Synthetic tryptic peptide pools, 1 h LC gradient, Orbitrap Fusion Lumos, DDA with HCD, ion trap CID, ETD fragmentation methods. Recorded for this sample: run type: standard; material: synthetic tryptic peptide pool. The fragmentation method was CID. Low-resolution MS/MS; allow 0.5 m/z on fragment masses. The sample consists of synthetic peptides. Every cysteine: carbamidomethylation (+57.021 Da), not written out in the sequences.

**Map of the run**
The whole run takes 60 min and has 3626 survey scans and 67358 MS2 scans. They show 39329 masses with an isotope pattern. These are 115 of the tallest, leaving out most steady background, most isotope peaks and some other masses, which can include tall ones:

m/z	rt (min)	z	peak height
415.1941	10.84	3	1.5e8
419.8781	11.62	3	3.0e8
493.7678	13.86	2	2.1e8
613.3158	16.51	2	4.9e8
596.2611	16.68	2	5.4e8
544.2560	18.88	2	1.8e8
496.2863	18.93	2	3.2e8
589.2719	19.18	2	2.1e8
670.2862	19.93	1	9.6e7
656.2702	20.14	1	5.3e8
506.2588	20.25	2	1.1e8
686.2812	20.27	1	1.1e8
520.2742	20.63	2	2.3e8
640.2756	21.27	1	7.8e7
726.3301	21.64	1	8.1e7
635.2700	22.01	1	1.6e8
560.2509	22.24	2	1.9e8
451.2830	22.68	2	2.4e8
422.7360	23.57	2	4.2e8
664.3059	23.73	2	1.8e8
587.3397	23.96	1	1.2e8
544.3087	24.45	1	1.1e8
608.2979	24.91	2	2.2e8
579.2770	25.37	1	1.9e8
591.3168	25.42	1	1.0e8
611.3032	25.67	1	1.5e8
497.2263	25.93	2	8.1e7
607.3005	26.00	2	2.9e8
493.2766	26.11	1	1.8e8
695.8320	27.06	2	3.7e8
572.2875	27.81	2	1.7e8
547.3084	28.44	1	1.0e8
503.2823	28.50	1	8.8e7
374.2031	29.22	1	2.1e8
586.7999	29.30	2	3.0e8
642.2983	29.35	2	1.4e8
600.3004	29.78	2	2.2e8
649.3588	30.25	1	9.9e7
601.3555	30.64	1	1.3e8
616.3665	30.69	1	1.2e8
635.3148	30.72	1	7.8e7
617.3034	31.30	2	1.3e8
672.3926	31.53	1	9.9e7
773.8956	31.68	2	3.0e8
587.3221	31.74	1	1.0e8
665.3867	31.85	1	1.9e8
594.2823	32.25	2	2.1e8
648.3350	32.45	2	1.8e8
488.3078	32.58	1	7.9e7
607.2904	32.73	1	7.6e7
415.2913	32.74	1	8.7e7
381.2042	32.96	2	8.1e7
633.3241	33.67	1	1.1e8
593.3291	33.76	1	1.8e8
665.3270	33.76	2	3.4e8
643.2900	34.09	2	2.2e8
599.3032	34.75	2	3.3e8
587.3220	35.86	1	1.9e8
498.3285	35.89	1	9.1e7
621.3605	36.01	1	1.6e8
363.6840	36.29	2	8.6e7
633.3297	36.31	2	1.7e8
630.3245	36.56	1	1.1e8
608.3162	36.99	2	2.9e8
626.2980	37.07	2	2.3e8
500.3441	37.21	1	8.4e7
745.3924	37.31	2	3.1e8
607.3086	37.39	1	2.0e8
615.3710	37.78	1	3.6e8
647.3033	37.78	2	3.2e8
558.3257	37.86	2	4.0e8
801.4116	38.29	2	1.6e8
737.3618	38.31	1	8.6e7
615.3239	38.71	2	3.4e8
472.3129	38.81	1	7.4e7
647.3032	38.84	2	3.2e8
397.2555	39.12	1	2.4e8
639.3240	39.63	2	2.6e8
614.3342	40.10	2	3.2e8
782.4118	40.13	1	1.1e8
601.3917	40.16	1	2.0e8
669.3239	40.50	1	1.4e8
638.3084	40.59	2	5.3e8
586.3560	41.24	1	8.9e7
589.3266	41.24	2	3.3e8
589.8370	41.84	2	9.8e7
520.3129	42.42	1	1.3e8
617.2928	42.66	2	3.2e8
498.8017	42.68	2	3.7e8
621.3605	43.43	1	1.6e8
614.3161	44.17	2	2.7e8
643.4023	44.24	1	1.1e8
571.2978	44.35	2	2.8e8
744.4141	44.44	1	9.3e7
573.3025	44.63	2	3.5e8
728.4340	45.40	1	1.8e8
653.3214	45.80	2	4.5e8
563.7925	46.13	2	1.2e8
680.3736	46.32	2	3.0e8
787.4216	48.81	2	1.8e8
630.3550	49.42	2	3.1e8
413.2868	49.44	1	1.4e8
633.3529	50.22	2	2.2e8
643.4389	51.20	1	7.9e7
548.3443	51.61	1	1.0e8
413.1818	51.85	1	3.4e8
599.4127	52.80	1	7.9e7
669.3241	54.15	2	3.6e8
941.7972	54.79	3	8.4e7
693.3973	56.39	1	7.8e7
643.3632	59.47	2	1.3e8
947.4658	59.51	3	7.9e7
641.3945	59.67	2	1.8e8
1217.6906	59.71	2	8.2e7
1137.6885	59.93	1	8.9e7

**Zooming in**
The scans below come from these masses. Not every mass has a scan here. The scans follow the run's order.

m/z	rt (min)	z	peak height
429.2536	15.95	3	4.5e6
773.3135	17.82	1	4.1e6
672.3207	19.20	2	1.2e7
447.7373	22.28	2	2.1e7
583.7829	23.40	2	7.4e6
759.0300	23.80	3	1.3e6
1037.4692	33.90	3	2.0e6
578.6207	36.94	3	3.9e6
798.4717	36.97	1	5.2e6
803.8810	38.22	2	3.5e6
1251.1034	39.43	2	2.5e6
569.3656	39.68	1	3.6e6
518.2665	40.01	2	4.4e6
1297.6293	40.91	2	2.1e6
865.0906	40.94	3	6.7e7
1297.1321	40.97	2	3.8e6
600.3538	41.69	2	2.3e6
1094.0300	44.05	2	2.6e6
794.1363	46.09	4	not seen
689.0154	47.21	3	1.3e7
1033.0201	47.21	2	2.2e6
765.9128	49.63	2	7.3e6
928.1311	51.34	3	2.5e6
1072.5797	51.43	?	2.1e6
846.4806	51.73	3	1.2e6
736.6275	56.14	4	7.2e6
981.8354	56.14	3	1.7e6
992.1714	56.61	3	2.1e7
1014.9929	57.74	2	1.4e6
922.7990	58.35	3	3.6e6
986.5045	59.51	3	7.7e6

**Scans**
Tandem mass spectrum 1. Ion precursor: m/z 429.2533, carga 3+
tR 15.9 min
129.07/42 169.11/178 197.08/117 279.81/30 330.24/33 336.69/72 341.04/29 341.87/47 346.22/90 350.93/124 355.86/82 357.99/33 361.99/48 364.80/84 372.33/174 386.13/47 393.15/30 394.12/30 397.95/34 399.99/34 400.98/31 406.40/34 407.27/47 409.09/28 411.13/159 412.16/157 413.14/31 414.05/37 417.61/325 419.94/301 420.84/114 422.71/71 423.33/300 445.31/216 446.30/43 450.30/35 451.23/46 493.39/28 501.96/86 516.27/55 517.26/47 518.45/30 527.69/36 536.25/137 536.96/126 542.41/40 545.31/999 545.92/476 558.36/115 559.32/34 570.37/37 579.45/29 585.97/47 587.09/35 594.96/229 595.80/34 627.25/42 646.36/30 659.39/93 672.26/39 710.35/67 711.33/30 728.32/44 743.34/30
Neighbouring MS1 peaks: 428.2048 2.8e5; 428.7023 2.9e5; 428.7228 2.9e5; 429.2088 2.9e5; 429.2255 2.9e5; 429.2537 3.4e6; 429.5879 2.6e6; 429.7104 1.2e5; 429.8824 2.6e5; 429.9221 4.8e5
Proposed peptide: PVSTGGQTLVAKK (almost certain)
Fragment assignments:
169.11  a2
197.08  b2
330.24  y6²⁺
346.22  y3
355.86  b8-H2O²⁺
364.80  b8²⁺
422.71  y8²⁺
445.31  y4
446.30  y4 isotope
451.23  y9²⁺
501.96  y10²⁺
536.25  y11-H2O²⁺
545.31  y11²⁺
558.36  y5
559.32  y5 isotope
570.37  b12²⁺
594.96  y12²⁺
627.25  b7
659.39  y6
710.35  b8-H2O
728.32  b8

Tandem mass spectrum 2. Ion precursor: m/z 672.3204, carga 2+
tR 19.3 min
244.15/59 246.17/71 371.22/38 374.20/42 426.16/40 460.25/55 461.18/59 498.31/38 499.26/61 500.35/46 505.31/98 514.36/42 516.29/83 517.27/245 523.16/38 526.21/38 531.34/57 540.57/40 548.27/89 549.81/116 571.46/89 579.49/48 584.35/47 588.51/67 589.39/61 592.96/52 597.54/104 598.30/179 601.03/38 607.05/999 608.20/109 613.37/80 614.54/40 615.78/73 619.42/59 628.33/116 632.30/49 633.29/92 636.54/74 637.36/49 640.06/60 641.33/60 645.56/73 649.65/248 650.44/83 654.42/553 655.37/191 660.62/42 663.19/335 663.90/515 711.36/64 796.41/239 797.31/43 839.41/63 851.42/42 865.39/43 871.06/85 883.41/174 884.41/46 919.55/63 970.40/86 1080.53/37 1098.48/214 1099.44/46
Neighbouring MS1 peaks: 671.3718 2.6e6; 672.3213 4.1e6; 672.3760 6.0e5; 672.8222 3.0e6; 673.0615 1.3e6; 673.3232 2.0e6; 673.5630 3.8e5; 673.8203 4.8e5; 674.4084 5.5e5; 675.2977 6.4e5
Proposed peptide: APAQHQYSSQNL (almost certain)
Fragment assignments:
246.17  y2
374.20  y3
461.18  y4
505.31  b5
531.34  y5-NH3
548.27  y5
549.81  b10²⁺
607.05  b11²⁺
633.29  b6
663.19  parent-H2O²⁺
711.36  y6
796.41  b7
797.31  b7 isotope
839.41  y7
865.39  b8-H2O
883.41  b8
884.41  b8 isotope
970.40  b9
1080.53  b10-H2O
1098.48  b10
1099.44  b10 isotope

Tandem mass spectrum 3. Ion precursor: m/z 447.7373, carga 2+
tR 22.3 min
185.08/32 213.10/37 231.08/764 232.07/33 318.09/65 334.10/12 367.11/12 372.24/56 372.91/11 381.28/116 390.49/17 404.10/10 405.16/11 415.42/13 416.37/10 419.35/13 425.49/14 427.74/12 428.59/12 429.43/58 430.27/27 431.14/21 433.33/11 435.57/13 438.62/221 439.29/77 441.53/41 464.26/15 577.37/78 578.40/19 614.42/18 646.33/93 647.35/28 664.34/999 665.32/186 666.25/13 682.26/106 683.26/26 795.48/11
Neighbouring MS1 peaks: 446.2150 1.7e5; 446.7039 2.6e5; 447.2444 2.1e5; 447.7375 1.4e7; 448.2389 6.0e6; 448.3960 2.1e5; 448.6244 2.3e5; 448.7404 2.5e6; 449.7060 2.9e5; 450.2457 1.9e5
Proposed peptide: VLNHLSPD (almost certain)
Fragment assignments:
185.08  a2
231.08  y2
318.09  y3
381.28  b7²⁺
438.62  parent-H2O²⁺
464.26  b4
577.37  b5
578.40  b5 isotope
646.33  b6-H2O
664.34  b6
665.32  b6 isotope
682.26  y6
683.26  y6 isotope

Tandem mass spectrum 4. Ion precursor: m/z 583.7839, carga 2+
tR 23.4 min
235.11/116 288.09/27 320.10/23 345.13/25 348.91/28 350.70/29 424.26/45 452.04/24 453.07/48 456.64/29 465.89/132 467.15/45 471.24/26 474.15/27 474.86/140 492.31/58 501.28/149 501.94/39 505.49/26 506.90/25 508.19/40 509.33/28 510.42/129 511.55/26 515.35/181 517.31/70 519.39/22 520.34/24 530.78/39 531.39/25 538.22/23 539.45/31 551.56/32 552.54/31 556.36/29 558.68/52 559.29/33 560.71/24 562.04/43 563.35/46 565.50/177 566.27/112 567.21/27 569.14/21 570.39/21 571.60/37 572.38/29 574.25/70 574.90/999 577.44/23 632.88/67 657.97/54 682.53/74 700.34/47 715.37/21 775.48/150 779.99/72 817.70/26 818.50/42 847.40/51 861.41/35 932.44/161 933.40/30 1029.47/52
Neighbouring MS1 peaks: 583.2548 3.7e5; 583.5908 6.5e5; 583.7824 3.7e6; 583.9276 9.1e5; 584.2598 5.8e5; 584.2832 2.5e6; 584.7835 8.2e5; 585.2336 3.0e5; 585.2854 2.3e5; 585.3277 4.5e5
Proposed peptide: HPAGSLHFTAE (almost certain)
Fragment assignments:
235.11  b2
288.09  b3-H2O
320.10  y3
345.13  b4-H2O
465.89  b9-H2O²⁺
467.15  y4
474.86  b9²⁺
501.28  b10-H2O²⁺
510.42  b10²⁺
515.35  y10²⁺
563.35  b6
574.90  parent-H2O²⁺
700.34  b7
847.40  b8
861.41  y8
932.44  y9
933.40  y9 isotope
1029.47  y10

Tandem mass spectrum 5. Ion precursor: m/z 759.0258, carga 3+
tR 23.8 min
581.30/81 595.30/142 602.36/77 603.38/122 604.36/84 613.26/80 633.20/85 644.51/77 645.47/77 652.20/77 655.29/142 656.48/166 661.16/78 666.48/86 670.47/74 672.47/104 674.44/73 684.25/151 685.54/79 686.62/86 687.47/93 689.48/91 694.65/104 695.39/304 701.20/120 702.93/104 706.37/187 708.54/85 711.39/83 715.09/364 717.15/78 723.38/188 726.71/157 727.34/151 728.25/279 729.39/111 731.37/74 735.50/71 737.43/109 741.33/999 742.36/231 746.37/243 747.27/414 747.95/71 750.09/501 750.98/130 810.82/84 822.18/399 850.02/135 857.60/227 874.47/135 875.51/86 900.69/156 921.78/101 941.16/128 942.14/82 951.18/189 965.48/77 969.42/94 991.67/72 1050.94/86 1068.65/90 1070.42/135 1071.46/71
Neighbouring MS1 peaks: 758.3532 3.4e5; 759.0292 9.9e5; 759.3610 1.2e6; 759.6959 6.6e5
Proposed peptide: SSSLTTHQIIHTGEKPYTCD (almost certain)
Fragment assignments:
603.38  b11²⁺
655.29  y5
715.09  b19³⁺
747.27  b14²⁺
810.82  b15²⁺
850.02  y14²⁺
900.69  y15²⁺
941.16  b17²⁺
951.18  y16²⁺
969.42  y8
991.67  b18²⁺
1050.94  y18²⁺
1068.65  b10
1070.42  y9

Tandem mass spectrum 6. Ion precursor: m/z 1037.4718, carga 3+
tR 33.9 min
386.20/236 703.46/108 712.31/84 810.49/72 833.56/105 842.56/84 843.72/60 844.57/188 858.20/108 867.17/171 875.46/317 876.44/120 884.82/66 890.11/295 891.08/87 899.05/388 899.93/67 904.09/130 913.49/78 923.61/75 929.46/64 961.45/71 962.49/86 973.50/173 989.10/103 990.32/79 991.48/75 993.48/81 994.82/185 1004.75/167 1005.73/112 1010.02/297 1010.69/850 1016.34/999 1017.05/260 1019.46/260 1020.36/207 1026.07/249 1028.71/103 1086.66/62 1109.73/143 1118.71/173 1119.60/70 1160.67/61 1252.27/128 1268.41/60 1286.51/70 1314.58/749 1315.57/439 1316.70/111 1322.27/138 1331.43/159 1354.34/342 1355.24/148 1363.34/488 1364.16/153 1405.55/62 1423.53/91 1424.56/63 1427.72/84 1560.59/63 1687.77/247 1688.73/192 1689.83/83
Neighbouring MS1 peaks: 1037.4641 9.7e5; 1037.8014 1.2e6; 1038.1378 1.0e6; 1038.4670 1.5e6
Proposed peptide: EVNHQNM[Oxidation]GM[Oxidation]NVHPYIPQVDSWTDPNR (highly likely)
Fragment assignments:
386.20  y3
712.31  b12²⁺
833.56  b14-H2O²⁺
842.56  b14²⁺
844.57  y14²⁺
875.46  y7
876.44  y7 isotope
890.11  b15-H2O²⁺
899.05  b15²⁺
904.09  y15-H2O²⁺
923.61  y23³⁺
961.45  y24³⁺
962.49  y16²⁺
994.82  y25³⁺
1019.46  y17²⁺
1109.73  b19-H2O²⁺
1118.71  b19²⁺
1252.27  y21²⁺
1268.41  b11-H2O
1286.51  b11
1314.58  y11
1315.57  y11 isotope
1354.34  b23-H2O²⁺
1363.34  b23²⁺
1405.55  b12-H2O
1423.53  b12
1424.56  b12 isotope
1427.72  y12
1687.77  y14
1688.73  y14 isotope

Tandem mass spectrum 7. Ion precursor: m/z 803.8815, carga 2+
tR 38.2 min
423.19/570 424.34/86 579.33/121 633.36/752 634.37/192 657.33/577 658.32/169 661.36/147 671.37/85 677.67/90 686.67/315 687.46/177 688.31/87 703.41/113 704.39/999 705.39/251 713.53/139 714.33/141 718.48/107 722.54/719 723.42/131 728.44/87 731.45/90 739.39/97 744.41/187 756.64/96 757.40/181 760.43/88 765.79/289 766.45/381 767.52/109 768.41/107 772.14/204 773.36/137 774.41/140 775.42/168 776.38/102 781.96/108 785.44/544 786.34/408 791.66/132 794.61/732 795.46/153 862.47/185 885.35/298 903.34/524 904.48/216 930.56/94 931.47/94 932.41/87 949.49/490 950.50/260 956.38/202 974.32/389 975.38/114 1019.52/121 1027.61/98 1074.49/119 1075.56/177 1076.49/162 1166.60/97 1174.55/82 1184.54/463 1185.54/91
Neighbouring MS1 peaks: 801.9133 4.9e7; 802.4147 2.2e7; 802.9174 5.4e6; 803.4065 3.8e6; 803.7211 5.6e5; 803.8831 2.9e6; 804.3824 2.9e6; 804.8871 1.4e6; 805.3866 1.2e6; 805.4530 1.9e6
Proposed peptide: VDDEEDTVAPLPGHL (highly likely)
Fragment assignments:
423.19  y4
424.34  y4 isotope
633.36  y6
634.37  y6 isotope
704.39  y7
705.39  y7 isotope
794.61  parent-H2O²⁺
885.35  b8-H2O
903.34  b8
904.48  y9
956.38  b9-H2O
974.32  b9
975.38  b9 isotope
1019.52  y10
1184.54  b11
1185.54  b11 isotope

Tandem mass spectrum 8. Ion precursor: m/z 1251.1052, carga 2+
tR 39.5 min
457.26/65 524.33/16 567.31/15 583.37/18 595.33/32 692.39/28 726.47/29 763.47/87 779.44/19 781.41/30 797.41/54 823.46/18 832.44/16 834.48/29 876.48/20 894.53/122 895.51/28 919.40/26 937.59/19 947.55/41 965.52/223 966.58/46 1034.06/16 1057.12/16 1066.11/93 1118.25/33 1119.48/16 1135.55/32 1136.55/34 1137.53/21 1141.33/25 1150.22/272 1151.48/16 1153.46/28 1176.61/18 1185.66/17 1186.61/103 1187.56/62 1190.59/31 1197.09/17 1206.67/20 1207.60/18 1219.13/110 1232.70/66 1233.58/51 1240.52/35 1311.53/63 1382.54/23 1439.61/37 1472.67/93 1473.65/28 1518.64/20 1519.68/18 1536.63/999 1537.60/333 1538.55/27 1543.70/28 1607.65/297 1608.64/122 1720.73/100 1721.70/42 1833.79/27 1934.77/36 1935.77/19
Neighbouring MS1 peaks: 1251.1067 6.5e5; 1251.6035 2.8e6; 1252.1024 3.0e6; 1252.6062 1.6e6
Proposed peptide: MAPAPVTLLAPGAASSM[Oxidation]SCSQPGQR (almost certain)
Fragment assignments:
457.26  y4
763.47  b8-H2O
781.41  b8
832.44  y7
876.48  b9-H2O
894.53  b9
895.51  b9 isotope
919.40  y8
947.55  b10-H2O
965.52  b10
966.58  b10 isotope
1066.11  y21²⁺
1135.55  y10-H2O
1136.55  y10-NH3
1137.53  y10-NH3 isotope
1150.22  y23²⁺
1153.46  y10
1190.59  b13
1240.52  y11
1311.53  y12
1382.54  y13
1439.61  y14
1518.64  y15-H2O
1536.63  y15
1537.60  y15 isotope
1607.65  y16
1608.64  y16 isotope
1720.73  y17
1721.70  y17 isotope
1833.79  y18
1934.77  y19
1935.77  y19 isotope

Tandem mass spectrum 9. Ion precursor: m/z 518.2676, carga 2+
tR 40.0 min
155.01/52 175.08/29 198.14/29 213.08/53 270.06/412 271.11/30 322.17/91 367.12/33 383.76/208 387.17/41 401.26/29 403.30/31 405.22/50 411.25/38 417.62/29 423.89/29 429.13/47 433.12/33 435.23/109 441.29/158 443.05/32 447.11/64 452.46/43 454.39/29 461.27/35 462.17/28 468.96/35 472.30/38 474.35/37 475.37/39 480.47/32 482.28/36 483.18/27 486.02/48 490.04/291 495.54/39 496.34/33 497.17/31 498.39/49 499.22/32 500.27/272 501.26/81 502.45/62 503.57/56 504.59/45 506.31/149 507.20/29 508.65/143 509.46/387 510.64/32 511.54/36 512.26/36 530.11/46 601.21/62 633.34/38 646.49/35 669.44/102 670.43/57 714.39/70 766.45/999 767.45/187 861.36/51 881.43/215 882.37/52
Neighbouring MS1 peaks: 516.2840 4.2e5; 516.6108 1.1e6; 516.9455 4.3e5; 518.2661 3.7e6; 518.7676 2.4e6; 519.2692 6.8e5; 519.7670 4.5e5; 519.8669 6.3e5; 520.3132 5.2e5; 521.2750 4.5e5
Proposed peptide: GPDPYALFR (almost certain)
Fragment assignments:
155.01  b2
175.08  y1
270.06  b3
322.17  y2
367.12  b4
383.76  y6²⁺
435.23  y3
441.29  y7²⁺
490.04  y8²⁺
506.31  y4
507.20  y4 isotope
509.46  parent-H2O²⁺
512.26  b5-H2O
530.11  b5
601.21  b6
669.44  y5
670.43  y5 isotope
714.39  b7
766.45  y6
767.45  y6 isotope
861.36  b8
881.43  y7
882.37  y7 isotope

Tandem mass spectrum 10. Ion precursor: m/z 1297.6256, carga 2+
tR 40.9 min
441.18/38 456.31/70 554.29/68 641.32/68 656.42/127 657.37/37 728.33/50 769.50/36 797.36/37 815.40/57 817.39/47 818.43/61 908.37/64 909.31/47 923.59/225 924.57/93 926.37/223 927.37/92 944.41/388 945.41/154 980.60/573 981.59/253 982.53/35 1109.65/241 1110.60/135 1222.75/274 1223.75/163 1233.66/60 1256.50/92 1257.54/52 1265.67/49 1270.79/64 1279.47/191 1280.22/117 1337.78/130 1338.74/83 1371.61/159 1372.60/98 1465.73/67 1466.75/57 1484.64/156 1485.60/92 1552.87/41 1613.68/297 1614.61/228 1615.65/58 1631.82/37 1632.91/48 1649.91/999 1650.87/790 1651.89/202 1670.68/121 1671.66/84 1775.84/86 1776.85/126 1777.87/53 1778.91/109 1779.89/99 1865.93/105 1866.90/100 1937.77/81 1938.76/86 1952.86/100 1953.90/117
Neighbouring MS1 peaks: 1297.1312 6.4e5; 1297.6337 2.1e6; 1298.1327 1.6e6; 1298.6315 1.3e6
Proposed peptide: GHMDLSSSEPSQDIEGPGLSILPAR selected as M+1 (highly likely)
Fragment assignments:
441.18  b4
456.31  y4
554.29  b5
641.32  b6
656.42  y6
657.37  y6 isotope
728.33  b7
769.50  y7
797.36  b8-H2O
815.40  b8
923.59  y9
924.57  y9 isotope
926.37  b9-H2O
927.37  b9-H2O isotope
944.41  b9
945.41  b9 isotope
980.60  y10
981.59  y10 isotope
1109.65  y11
1110.60  y11 isotope
1222.75  y12
1223.75  y12 isotope
1256.50  b12
1257.54  b12 isotope
1337.78  y13
1338.74  y13 isotope
1371.61  b13
1372.60  b13 isotope
1465.73  y14
1484.64  b14
1485.60  b14 isotope
1552.87  y15
1613.68  b15
1614.61  b15 isotope
1631.82  y16-H2O
1632.91  y16-NH3
1649.91  y16
1650.87  y16 isotope
1670.68  b16
1671.66  b16 isotope
1778.91  y17
1779.89  y17 isotope
1865.93  y18
1866.90  y18 isotope
1937.77  b19
1938.76  b19 isotope
1952.86  y19
1953.90  y19 isotope

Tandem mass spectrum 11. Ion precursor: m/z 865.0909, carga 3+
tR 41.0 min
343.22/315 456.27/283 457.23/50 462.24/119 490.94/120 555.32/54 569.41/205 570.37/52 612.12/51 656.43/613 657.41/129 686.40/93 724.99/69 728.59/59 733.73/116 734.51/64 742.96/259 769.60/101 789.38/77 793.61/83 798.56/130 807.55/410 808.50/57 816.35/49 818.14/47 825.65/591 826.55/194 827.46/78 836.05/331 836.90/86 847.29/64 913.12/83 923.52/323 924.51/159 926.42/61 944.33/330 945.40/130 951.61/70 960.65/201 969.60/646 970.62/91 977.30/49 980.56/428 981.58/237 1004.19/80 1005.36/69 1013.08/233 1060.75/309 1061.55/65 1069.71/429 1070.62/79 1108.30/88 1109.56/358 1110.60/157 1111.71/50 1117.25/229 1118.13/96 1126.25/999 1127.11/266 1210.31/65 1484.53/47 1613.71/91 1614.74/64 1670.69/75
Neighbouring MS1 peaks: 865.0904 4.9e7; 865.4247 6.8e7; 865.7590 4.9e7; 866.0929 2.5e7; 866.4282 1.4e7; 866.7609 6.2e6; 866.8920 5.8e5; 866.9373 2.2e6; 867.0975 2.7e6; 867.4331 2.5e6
Proposed peptide: GHMDLSSSEPSQDIEGPGLSILPAR (almost certain)
Fragment assignments:
343.22  y3
456.27  y4
457.23  y4 isotope
462.24  y9²⁺
490.94  y10²⁺
555.32  y11²⁺
569.41  y5
570.37  y5 isotope
612.12  y12²⁺
656.43  y6
657.41  y6 isotope
686.40  b13²⁺
733.73  y14²⁺ or b14-H2O²⁺
742.96  b14²⁺
769.60  y7
798.56  b15-H2O²⁺
807.55  b15²⁺
816.35  y16-H2O²⁺
825.65  y16²⁺
836.05  b16²⁺
913.12  b18²⁺
923.52  y9
924.51  y9 isotope
926.42  b9-H2O
944.33  b9
945.40  b9 isotope
960.65  b19-H2O²⁺
969.60  b19²⁺
977.30  y19²⁺
980.56  y10
981.58  y10 isotope
1013.08  b20²⁺
1060.75  b21-H2O²⁺
1069.71  b21²⁺
1109.56  y11
1110.60  y11 isotope
1117.25  b22-H2O²⁺
1126.25  b22²⁺
1210.31  b24²⁺
1484.53  b14
1613.71  b15
1614.74  b15 isotope
1670.69  b16

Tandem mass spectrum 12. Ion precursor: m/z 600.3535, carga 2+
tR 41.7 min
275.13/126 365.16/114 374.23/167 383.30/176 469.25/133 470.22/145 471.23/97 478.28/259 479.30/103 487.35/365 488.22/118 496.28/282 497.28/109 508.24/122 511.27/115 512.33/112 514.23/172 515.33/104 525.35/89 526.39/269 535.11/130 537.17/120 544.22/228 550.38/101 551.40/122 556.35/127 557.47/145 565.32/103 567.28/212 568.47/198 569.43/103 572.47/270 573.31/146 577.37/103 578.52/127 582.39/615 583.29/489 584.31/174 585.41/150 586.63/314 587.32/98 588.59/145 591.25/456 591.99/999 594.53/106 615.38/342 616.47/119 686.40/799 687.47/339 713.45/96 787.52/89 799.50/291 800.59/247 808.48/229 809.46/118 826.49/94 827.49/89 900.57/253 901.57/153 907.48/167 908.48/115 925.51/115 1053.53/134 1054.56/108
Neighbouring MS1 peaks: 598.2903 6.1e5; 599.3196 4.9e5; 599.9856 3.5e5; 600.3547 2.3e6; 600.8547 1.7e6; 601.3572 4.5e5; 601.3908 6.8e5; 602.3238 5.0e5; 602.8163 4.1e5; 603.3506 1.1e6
Proposed peptide: EGLTLAQLVQK (almost certain)
Fragment assignments:
275.13  y2
374.23  y3
487.35  y4
488.22  y4 isotope
496.28  b5-H2O
497.28  b5-H2O isotope
514.23  b5
567.28  b6-H2O
591.25  parent-H2O²⁺
615.38  y5
616.47  y5 isotope
686.40  y6
687.47  y6 isotope
713.45  b7
799.50  y7
808.48  b8-H2O
826.49  b8
900.57  y8
901.57  y8 isotope
907.48  b9-H2O
925.51  b9
1053.53  b10
1054.56  b10 isotope

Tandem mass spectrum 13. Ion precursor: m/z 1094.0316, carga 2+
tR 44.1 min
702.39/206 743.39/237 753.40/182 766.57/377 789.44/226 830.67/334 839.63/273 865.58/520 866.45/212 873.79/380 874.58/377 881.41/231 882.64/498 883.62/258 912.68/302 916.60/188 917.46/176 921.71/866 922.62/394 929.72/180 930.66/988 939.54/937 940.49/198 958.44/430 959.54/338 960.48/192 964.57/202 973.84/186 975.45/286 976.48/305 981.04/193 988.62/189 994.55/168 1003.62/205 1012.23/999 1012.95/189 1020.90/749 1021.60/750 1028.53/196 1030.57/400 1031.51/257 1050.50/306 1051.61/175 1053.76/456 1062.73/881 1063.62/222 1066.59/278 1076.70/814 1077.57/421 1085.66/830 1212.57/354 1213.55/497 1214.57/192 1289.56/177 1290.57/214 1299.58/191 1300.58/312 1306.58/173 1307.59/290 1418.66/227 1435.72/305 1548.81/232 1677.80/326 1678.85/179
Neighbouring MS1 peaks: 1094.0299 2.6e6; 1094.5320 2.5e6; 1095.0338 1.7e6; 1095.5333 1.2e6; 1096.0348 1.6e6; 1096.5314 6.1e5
Proposed peptide: QILM[Oxidation]EEKSPSFQLESLYE (almost certain)
Fragment assignments:
743.39  b6-NH3
753.40  y6
881.41  y7
882.64  b15²⁺
958.44  b8-NH3
959.54  b8-NH3 isotope
975.45  b8
1028.53  y8
1212.57  y10
1289.56  b11-NH3
1299.58  y11
1306.58  b11

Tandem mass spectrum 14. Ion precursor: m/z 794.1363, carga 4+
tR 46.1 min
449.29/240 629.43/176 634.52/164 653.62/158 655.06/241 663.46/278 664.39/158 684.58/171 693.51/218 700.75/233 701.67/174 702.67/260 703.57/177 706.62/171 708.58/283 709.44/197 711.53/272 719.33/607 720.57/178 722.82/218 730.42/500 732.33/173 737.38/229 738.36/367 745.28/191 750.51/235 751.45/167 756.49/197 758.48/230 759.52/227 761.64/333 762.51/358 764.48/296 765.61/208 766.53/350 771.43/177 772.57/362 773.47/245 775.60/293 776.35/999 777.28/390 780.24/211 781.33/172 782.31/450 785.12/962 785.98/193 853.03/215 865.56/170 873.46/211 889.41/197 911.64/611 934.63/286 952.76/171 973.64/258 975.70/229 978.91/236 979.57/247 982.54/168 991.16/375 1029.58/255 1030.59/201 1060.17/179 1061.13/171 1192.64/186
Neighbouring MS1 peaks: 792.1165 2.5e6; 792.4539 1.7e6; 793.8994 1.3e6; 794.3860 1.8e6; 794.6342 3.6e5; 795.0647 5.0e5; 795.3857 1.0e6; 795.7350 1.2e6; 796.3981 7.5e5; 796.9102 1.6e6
Proposed peptide: THVRTQNSENTFECYLYGVDFLTLHK selected as M+1 (highly likely)
Fragment assignments:
708.58  b12²⁺
758.48  y6
772.57  b13²⁺
853.03  b14²⁺
873.46  y7
934.63  b15²⁺
991.16  b16²⁺
1029.58  y9
1030.59  y9 isotope
1192.64  y10

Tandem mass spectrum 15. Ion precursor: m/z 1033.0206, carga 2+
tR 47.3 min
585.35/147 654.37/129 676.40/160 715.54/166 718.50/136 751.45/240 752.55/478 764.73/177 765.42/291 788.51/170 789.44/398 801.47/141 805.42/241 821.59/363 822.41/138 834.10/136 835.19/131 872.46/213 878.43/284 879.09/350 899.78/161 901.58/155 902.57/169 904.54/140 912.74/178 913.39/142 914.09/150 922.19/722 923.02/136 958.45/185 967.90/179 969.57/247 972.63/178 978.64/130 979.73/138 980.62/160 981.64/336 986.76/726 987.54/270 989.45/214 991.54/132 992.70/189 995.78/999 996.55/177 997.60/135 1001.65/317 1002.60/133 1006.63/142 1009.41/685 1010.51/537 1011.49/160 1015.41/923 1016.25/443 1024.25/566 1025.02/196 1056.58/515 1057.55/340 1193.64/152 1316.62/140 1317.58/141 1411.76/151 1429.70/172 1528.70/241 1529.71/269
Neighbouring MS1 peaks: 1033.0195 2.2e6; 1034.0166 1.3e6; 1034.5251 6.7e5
Proposed peptide: MHEQQFAHPPLLVLNSFG (almost certain)
Fragment assignments:
654.37  b5
801.47  b6
821.59  b14²⁺
872.46  b7
922.19  b16²⁺
991.54  b8-H2O
995.78  b17²⁺
1009.41  b8
1010.51  b8 isotope
1024.25  parent-H2O²⁺
1056.58  y10
1057.55  y10 isotope
1193.64  y11
1316.62  b11
1317.58  b11 isotope
1411.76  y13
1429.70  b12
1528.70  b13
1529.71  b13 isotope

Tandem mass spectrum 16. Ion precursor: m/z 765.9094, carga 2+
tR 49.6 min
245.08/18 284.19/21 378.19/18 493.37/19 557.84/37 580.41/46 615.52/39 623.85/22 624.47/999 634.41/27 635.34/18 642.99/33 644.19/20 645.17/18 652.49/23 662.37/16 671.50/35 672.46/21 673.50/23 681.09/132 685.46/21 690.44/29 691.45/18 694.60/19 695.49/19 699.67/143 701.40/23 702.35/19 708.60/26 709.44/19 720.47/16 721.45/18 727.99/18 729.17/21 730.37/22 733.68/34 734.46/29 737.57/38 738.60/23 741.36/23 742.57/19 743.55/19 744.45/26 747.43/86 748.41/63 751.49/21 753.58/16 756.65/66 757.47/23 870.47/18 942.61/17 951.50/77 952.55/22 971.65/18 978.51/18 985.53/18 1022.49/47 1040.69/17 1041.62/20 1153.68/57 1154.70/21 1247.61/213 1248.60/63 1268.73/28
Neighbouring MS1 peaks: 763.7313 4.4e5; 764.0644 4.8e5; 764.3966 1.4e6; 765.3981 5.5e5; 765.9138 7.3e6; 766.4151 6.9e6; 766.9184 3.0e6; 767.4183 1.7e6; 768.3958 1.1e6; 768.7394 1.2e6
Proposed peptide: GIIPQAPLHLLDED (almost certain)
Fragment assignments:
284.19  b3
580.41  b6
624.47  y11²⁺
681.09  y12²⁺
699.67  b13²⁺
737.57  y13²⁺
741.36  y6
951.50  y8
952.55  y8 isotope
1022.49  y9
1153.68  b11
1154.70  b11 isotope
1247.61  y11
1248.60  y11 isotope
1268.73  b12

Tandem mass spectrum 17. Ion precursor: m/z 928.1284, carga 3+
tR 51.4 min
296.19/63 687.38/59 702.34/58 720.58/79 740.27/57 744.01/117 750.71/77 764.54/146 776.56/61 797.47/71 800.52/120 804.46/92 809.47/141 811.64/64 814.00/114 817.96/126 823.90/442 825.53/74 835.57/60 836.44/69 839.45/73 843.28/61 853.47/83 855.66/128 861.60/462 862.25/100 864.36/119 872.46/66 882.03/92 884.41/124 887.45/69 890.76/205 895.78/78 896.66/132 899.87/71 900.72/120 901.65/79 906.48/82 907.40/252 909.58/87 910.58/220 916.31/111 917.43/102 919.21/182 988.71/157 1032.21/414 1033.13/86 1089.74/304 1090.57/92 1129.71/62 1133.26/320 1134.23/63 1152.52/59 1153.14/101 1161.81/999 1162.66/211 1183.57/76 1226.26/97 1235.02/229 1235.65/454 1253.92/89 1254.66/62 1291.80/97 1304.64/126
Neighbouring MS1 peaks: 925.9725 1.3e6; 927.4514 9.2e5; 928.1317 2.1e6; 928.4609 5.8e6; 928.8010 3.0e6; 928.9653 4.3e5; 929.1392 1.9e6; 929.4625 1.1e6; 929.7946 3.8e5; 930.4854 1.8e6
Proposed peptide: ISLFGSDSTTM[Oxidation]VSCLHILAQTLDTR (almost certain)
Fragment assignments:
296.19  b3-H2O
702.34  b7-H2O
764.54  y13²⁺
804.46  y7
814.00  y14²⁺
823.90  y22³⁺
861.60  y23³⁺
887.45  y15²⁺
890.76  y24³⁺
988.71  y17²⁺
1032.21  y18²⁺
1089.74  y19²⁺ or b20²⁺
1133.26  y20²⁺
1152.52  y21-H2O²⁺
1161.81  y21²⁺
1226.26  y22-H2O²⁺
1235.02  y22²⁺
1253.92  b23²⁺
1291.80  y23²⁺
1304.64  b24²⁺

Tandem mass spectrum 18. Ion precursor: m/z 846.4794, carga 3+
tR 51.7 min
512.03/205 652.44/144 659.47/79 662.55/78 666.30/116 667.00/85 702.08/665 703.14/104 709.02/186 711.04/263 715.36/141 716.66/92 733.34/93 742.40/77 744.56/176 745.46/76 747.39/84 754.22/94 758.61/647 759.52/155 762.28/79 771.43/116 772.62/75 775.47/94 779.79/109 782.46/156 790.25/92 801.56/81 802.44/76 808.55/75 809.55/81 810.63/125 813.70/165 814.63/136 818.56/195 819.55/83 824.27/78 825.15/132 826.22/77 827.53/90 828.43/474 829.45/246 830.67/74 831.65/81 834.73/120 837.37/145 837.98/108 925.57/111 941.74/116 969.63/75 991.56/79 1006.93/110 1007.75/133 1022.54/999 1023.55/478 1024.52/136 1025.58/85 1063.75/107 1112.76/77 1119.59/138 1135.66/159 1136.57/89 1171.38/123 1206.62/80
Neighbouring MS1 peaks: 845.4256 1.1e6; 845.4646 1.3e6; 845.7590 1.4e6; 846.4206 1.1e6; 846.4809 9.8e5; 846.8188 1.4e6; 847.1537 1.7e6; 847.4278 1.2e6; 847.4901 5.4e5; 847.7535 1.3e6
Proposed peptide: VPSQIMGLVVVAHALPPPTINEVR (highly likely)
Fragment assignments:
702.08  b14²⁺
758.61  b15²⁺
808.55  b8-H2O
828.43  y7
829.45  y7 isotope
925.57  y8 or b9
941.74  y18²⁺
1022.54  y9
1023.55  y9 isotope
1063.75  y20²⁺
1135.66  y10
1136.57  y10 isotope
1171.38  y22²⁺
1206.62  y11

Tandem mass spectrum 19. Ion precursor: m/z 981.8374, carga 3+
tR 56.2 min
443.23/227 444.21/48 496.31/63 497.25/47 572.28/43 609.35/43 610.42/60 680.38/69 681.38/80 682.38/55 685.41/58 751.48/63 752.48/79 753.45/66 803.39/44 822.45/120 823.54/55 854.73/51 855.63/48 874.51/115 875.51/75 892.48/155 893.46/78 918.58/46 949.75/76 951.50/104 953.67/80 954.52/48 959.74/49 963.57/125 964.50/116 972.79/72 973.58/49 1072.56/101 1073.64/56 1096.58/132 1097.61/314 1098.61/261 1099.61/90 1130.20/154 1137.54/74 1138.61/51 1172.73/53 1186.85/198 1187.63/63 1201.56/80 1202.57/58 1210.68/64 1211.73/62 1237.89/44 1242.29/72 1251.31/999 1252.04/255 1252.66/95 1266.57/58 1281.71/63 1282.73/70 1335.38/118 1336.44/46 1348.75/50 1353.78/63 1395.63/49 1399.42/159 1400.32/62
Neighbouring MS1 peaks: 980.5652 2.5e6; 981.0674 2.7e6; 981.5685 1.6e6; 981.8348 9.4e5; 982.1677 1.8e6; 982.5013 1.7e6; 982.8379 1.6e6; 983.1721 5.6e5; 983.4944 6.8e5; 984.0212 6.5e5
Proposed peptide: GLLTFRDVAVEFSLEEWEHLEPAQK (almost certain)
Fragment assignments:
443.23  y4
444.21  y4 isotope
572.28  y5
681.38  y17³⁺
685.41  y6
803.39  b7
822.45  y7
823.54  y7 isotope
874.51  a8
951.50  y8
1072.56  b10
1073.64  b10 isotope
1130.20  b19²⁺
1137.54  y9
1138.61  y9 isotope
1186.85  b20²⁺
1201.56  b11
1202.57  b11 isotope
1251.31  b21²⁺
1266.57  y10
1335.38  b23²⁺
1348.75  b12
1395.63  y11
1399.42  b24²⁺

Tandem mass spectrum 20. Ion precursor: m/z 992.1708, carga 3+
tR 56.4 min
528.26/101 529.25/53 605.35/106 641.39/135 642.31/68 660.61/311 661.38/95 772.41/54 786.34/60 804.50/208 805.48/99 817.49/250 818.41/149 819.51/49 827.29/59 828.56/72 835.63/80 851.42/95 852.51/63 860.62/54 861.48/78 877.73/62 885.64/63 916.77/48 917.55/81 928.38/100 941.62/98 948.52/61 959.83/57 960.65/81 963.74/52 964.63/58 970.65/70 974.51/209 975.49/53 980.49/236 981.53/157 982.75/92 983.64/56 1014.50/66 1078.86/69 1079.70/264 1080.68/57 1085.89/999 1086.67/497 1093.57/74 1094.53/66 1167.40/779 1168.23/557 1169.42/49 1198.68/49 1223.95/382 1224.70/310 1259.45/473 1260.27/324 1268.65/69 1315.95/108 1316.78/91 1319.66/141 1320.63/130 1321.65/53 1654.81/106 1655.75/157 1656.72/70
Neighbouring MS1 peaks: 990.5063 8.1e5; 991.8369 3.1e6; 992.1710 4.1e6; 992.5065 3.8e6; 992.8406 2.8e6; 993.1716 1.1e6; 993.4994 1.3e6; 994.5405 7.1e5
Proposed peptide: DDIIALYPQLM[Oxidation]HLDPEIYPDPLTFK selected as M+1 (more likely than not); DDIIALYPQ[Deamidated]LM[Oxidation]HLDPEIYPDPLTFK (less likely)
Either deamidation, or the instrument picked a heavier isotope.
Fragment assignments for the first candidate:
528.26  b5
605.35  y5
641.39  b6
642.31  b6 isotope
660.61  y11²⁺
786.34  b7-H2O
804.50  b7
805.48  b7 isotope
817.49  y7
818.41  y7 isotope
980.49  y8
981.53  y8 isotope
1085.89  y18²⁺
1093.57  y9
1167.40  y19²⁺
1223.95  y20²⁺
1224.70  b21-H2O²⁺
1259.45  y21²⁺
1315.95  y22²⁺
1319.66  y11
1320.63  y11 isotope
1654.81  b14

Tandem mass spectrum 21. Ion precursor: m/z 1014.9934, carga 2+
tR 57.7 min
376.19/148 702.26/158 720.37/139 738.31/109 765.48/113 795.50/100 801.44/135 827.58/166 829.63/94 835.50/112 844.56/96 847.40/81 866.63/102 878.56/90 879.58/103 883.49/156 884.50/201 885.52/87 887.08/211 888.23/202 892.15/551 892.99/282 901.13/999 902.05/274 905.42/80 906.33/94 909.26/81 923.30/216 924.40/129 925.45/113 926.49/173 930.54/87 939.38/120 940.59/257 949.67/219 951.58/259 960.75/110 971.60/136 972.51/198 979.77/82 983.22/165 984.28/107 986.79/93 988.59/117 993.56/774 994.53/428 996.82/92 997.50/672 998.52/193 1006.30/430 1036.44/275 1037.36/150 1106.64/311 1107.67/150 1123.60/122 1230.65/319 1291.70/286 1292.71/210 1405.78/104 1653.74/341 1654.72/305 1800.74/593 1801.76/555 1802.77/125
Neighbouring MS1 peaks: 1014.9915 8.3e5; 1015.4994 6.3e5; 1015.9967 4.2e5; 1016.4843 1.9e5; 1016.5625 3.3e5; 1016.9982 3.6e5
Proposed peptide: SCDDFLGQLPNGHVLFPL (highly likely)
Fragment assignments:
376.19  y3
720.37  b6-H2O
738.31  b6
827.58  b15²⁺
878.56  y8-H2O
901.13  b16²⁺
905.42  b8-H2O
906.33  b8-NH3
923.30  b8
924.40  b8 isotope
949.67  b17²⁺
971.60  y17²⁺
993.56  y9
994.53  y9 isotope
1006.30  parent-H2O²⁺
1036.44  b9
1037.36  b9 isotope
1106.64  y10
1107.67  y10 isotope
1291.70  y12
1292.71  y12 isotope
1653.74  b15
1654.72  b15 isotope
1800.74  b16
1801.76  b16 isotope

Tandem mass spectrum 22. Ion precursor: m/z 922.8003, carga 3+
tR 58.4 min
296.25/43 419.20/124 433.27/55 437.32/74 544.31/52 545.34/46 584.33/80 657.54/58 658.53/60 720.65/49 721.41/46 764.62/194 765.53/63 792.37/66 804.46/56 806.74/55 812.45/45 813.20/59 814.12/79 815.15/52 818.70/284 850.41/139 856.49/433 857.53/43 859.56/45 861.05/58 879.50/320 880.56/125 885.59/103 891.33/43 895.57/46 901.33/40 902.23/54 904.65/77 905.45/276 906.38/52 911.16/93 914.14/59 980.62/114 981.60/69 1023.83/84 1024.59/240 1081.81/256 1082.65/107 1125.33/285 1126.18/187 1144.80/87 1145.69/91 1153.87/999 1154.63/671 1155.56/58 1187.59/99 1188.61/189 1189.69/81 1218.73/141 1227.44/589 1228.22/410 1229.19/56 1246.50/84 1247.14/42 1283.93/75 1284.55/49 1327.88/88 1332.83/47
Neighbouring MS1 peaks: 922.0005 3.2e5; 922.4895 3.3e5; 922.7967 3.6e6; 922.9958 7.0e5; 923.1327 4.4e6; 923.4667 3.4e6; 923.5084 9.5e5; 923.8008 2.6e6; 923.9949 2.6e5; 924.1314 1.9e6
Against scan 17, the neutral mass is about 15.98 Da lighter. Shared peaks include that scan's y7, y13²⁺ and y14²⁺. Moved by the same mass, divided by the ion's charge: scan 17's y15²⁺ to 879.50, y17²⁺ to 980.62, y18²⁺ to 1023.83, y20²⁺ to 1125.33, y21²⁺ to 1153.87.
Proposed peptide: ISLFGSDSTTMVSCLHILAQTLDTR (almost certain)
Fragment assignments:
296.25  b3-H2O
433.27  a4
584.33  y10²⁺
764.62  y13²⁺
804.46  y7
814.12  y14²⁺
818.70  y22³⁺
856.49  y23³⁺
879.50  y15²⁺
980.62  y17²⁺
1023.83  y18²⁺
1081.81  y19²⁺ or b20²⁺
1125.33  y20²⁺
1144.80  y21-H2O²⁺
1153.87  y21²⁺
1188.61  b22²⁺
1227.44  y22²⁺
1246.50  b23²⁺
1283.93  y23²⁺

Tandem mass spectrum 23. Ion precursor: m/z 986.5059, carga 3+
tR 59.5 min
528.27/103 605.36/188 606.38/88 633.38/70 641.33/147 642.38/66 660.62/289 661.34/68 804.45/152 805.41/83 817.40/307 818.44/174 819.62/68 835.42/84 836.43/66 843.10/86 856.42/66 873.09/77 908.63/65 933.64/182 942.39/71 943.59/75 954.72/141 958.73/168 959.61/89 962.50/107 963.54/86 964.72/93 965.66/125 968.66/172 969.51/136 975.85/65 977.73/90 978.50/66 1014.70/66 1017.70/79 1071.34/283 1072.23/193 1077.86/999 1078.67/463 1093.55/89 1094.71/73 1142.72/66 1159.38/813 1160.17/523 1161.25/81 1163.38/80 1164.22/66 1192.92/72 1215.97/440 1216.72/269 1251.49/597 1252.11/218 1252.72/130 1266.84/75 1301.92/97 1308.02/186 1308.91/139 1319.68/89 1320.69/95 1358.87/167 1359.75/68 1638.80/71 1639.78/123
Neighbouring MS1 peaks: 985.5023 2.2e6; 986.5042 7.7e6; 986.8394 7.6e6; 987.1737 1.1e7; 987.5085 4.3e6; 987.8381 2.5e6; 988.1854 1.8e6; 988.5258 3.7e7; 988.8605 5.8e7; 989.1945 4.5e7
Proposed peptide: DDIIALYPQLMHLDPEIYPDPLTFK (almost certain)
Fragment assignments:
528.27  b5
605.36  y5
606.38  y5 isotope
641.33  b6
642.38  b6 isotope
660.62  y11²⁺
804.45  b7
805.41  b7 isotope
817.40  y7
818.44  y7 isotope
843.10  y14²⁺
908.63  y15²⁺
962.50  y8-H2O
1071.34  b18²⁺
1077.86  y18²⁺
1093.55  y9
1094.71  y9 isotope
1142.72  b10
1159.38  y19²⁺
1215.97  y20²⁺
1251.49  y21²⁺
1308.02  y22²⁺
1319.68  y11
1638.80  b14

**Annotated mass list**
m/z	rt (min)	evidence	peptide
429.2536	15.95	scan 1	PVSTGGQTLVAKK
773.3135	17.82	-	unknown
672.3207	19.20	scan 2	APAQHQYSSQNL
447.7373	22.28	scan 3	VLNHLSPD
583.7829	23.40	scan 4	HPAGSLHFTAE
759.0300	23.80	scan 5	SSSLTTHQIIHTGEKPYTCD
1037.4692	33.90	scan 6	EVNHQNM[Oxidation]GM[Oxidation]NVHPYIPQVDSWTDPNR
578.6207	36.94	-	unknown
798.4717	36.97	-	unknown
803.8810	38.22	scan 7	VDDEEDTVAPLPGHL
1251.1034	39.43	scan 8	MAPAPVTLLAPGAASSM[Oxidation]SCSQPGQR
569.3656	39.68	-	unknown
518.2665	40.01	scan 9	GPDPYALFR
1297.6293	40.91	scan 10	GHMDLSSSEPSQDIEGPGLSILPAR selected as M+1
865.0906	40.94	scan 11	GHMDLSSSEPSQDIEGPGLSILPAR
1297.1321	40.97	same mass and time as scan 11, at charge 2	GHMDLSSSEPSQDIEGPGLSILPAR
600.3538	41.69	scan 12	EGLTLAQLVQK
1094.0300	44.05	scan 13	QILM[Oxidation]EEKSPSFQLESLYE
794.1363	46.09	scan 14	THVRTQNSENTFECYLYGVDFLTLHK selected as M+1
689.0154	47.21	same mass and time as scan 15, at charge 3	MHEQQFAHPPLLVLNSFG
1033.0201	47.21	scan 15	MHEQQFAHPPLLVLNSFG
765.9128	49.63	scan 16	GIIPQAPLHLLDED
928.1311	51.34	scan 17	ISLFGSDSTTM[Oxidation]VSCLHILAQTLDTR
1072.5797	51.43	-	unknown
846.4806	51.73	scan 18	VPSQIMGLVVVAHALPPPTINEVR
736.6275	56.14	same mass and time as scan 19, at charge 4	GLLTFRDVAVEFSLEEWEHLEPAQK
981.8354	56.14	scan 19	GLLTFRDVAVEFSLEEWEHLEPAQK
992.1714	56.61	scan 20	DDIIALYPQLM[Oxidation]HLDPEIYPDPLTFK selected as M+1 (uncertain)
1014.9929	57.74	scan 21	SCDDFLGQLPNGHVLFPL
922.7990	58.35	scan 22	ISLFGSDSTTMVSCLHILAQTLDTR
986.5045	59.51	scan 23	DDIIALYPQLMHLDPEIYPDPLTFK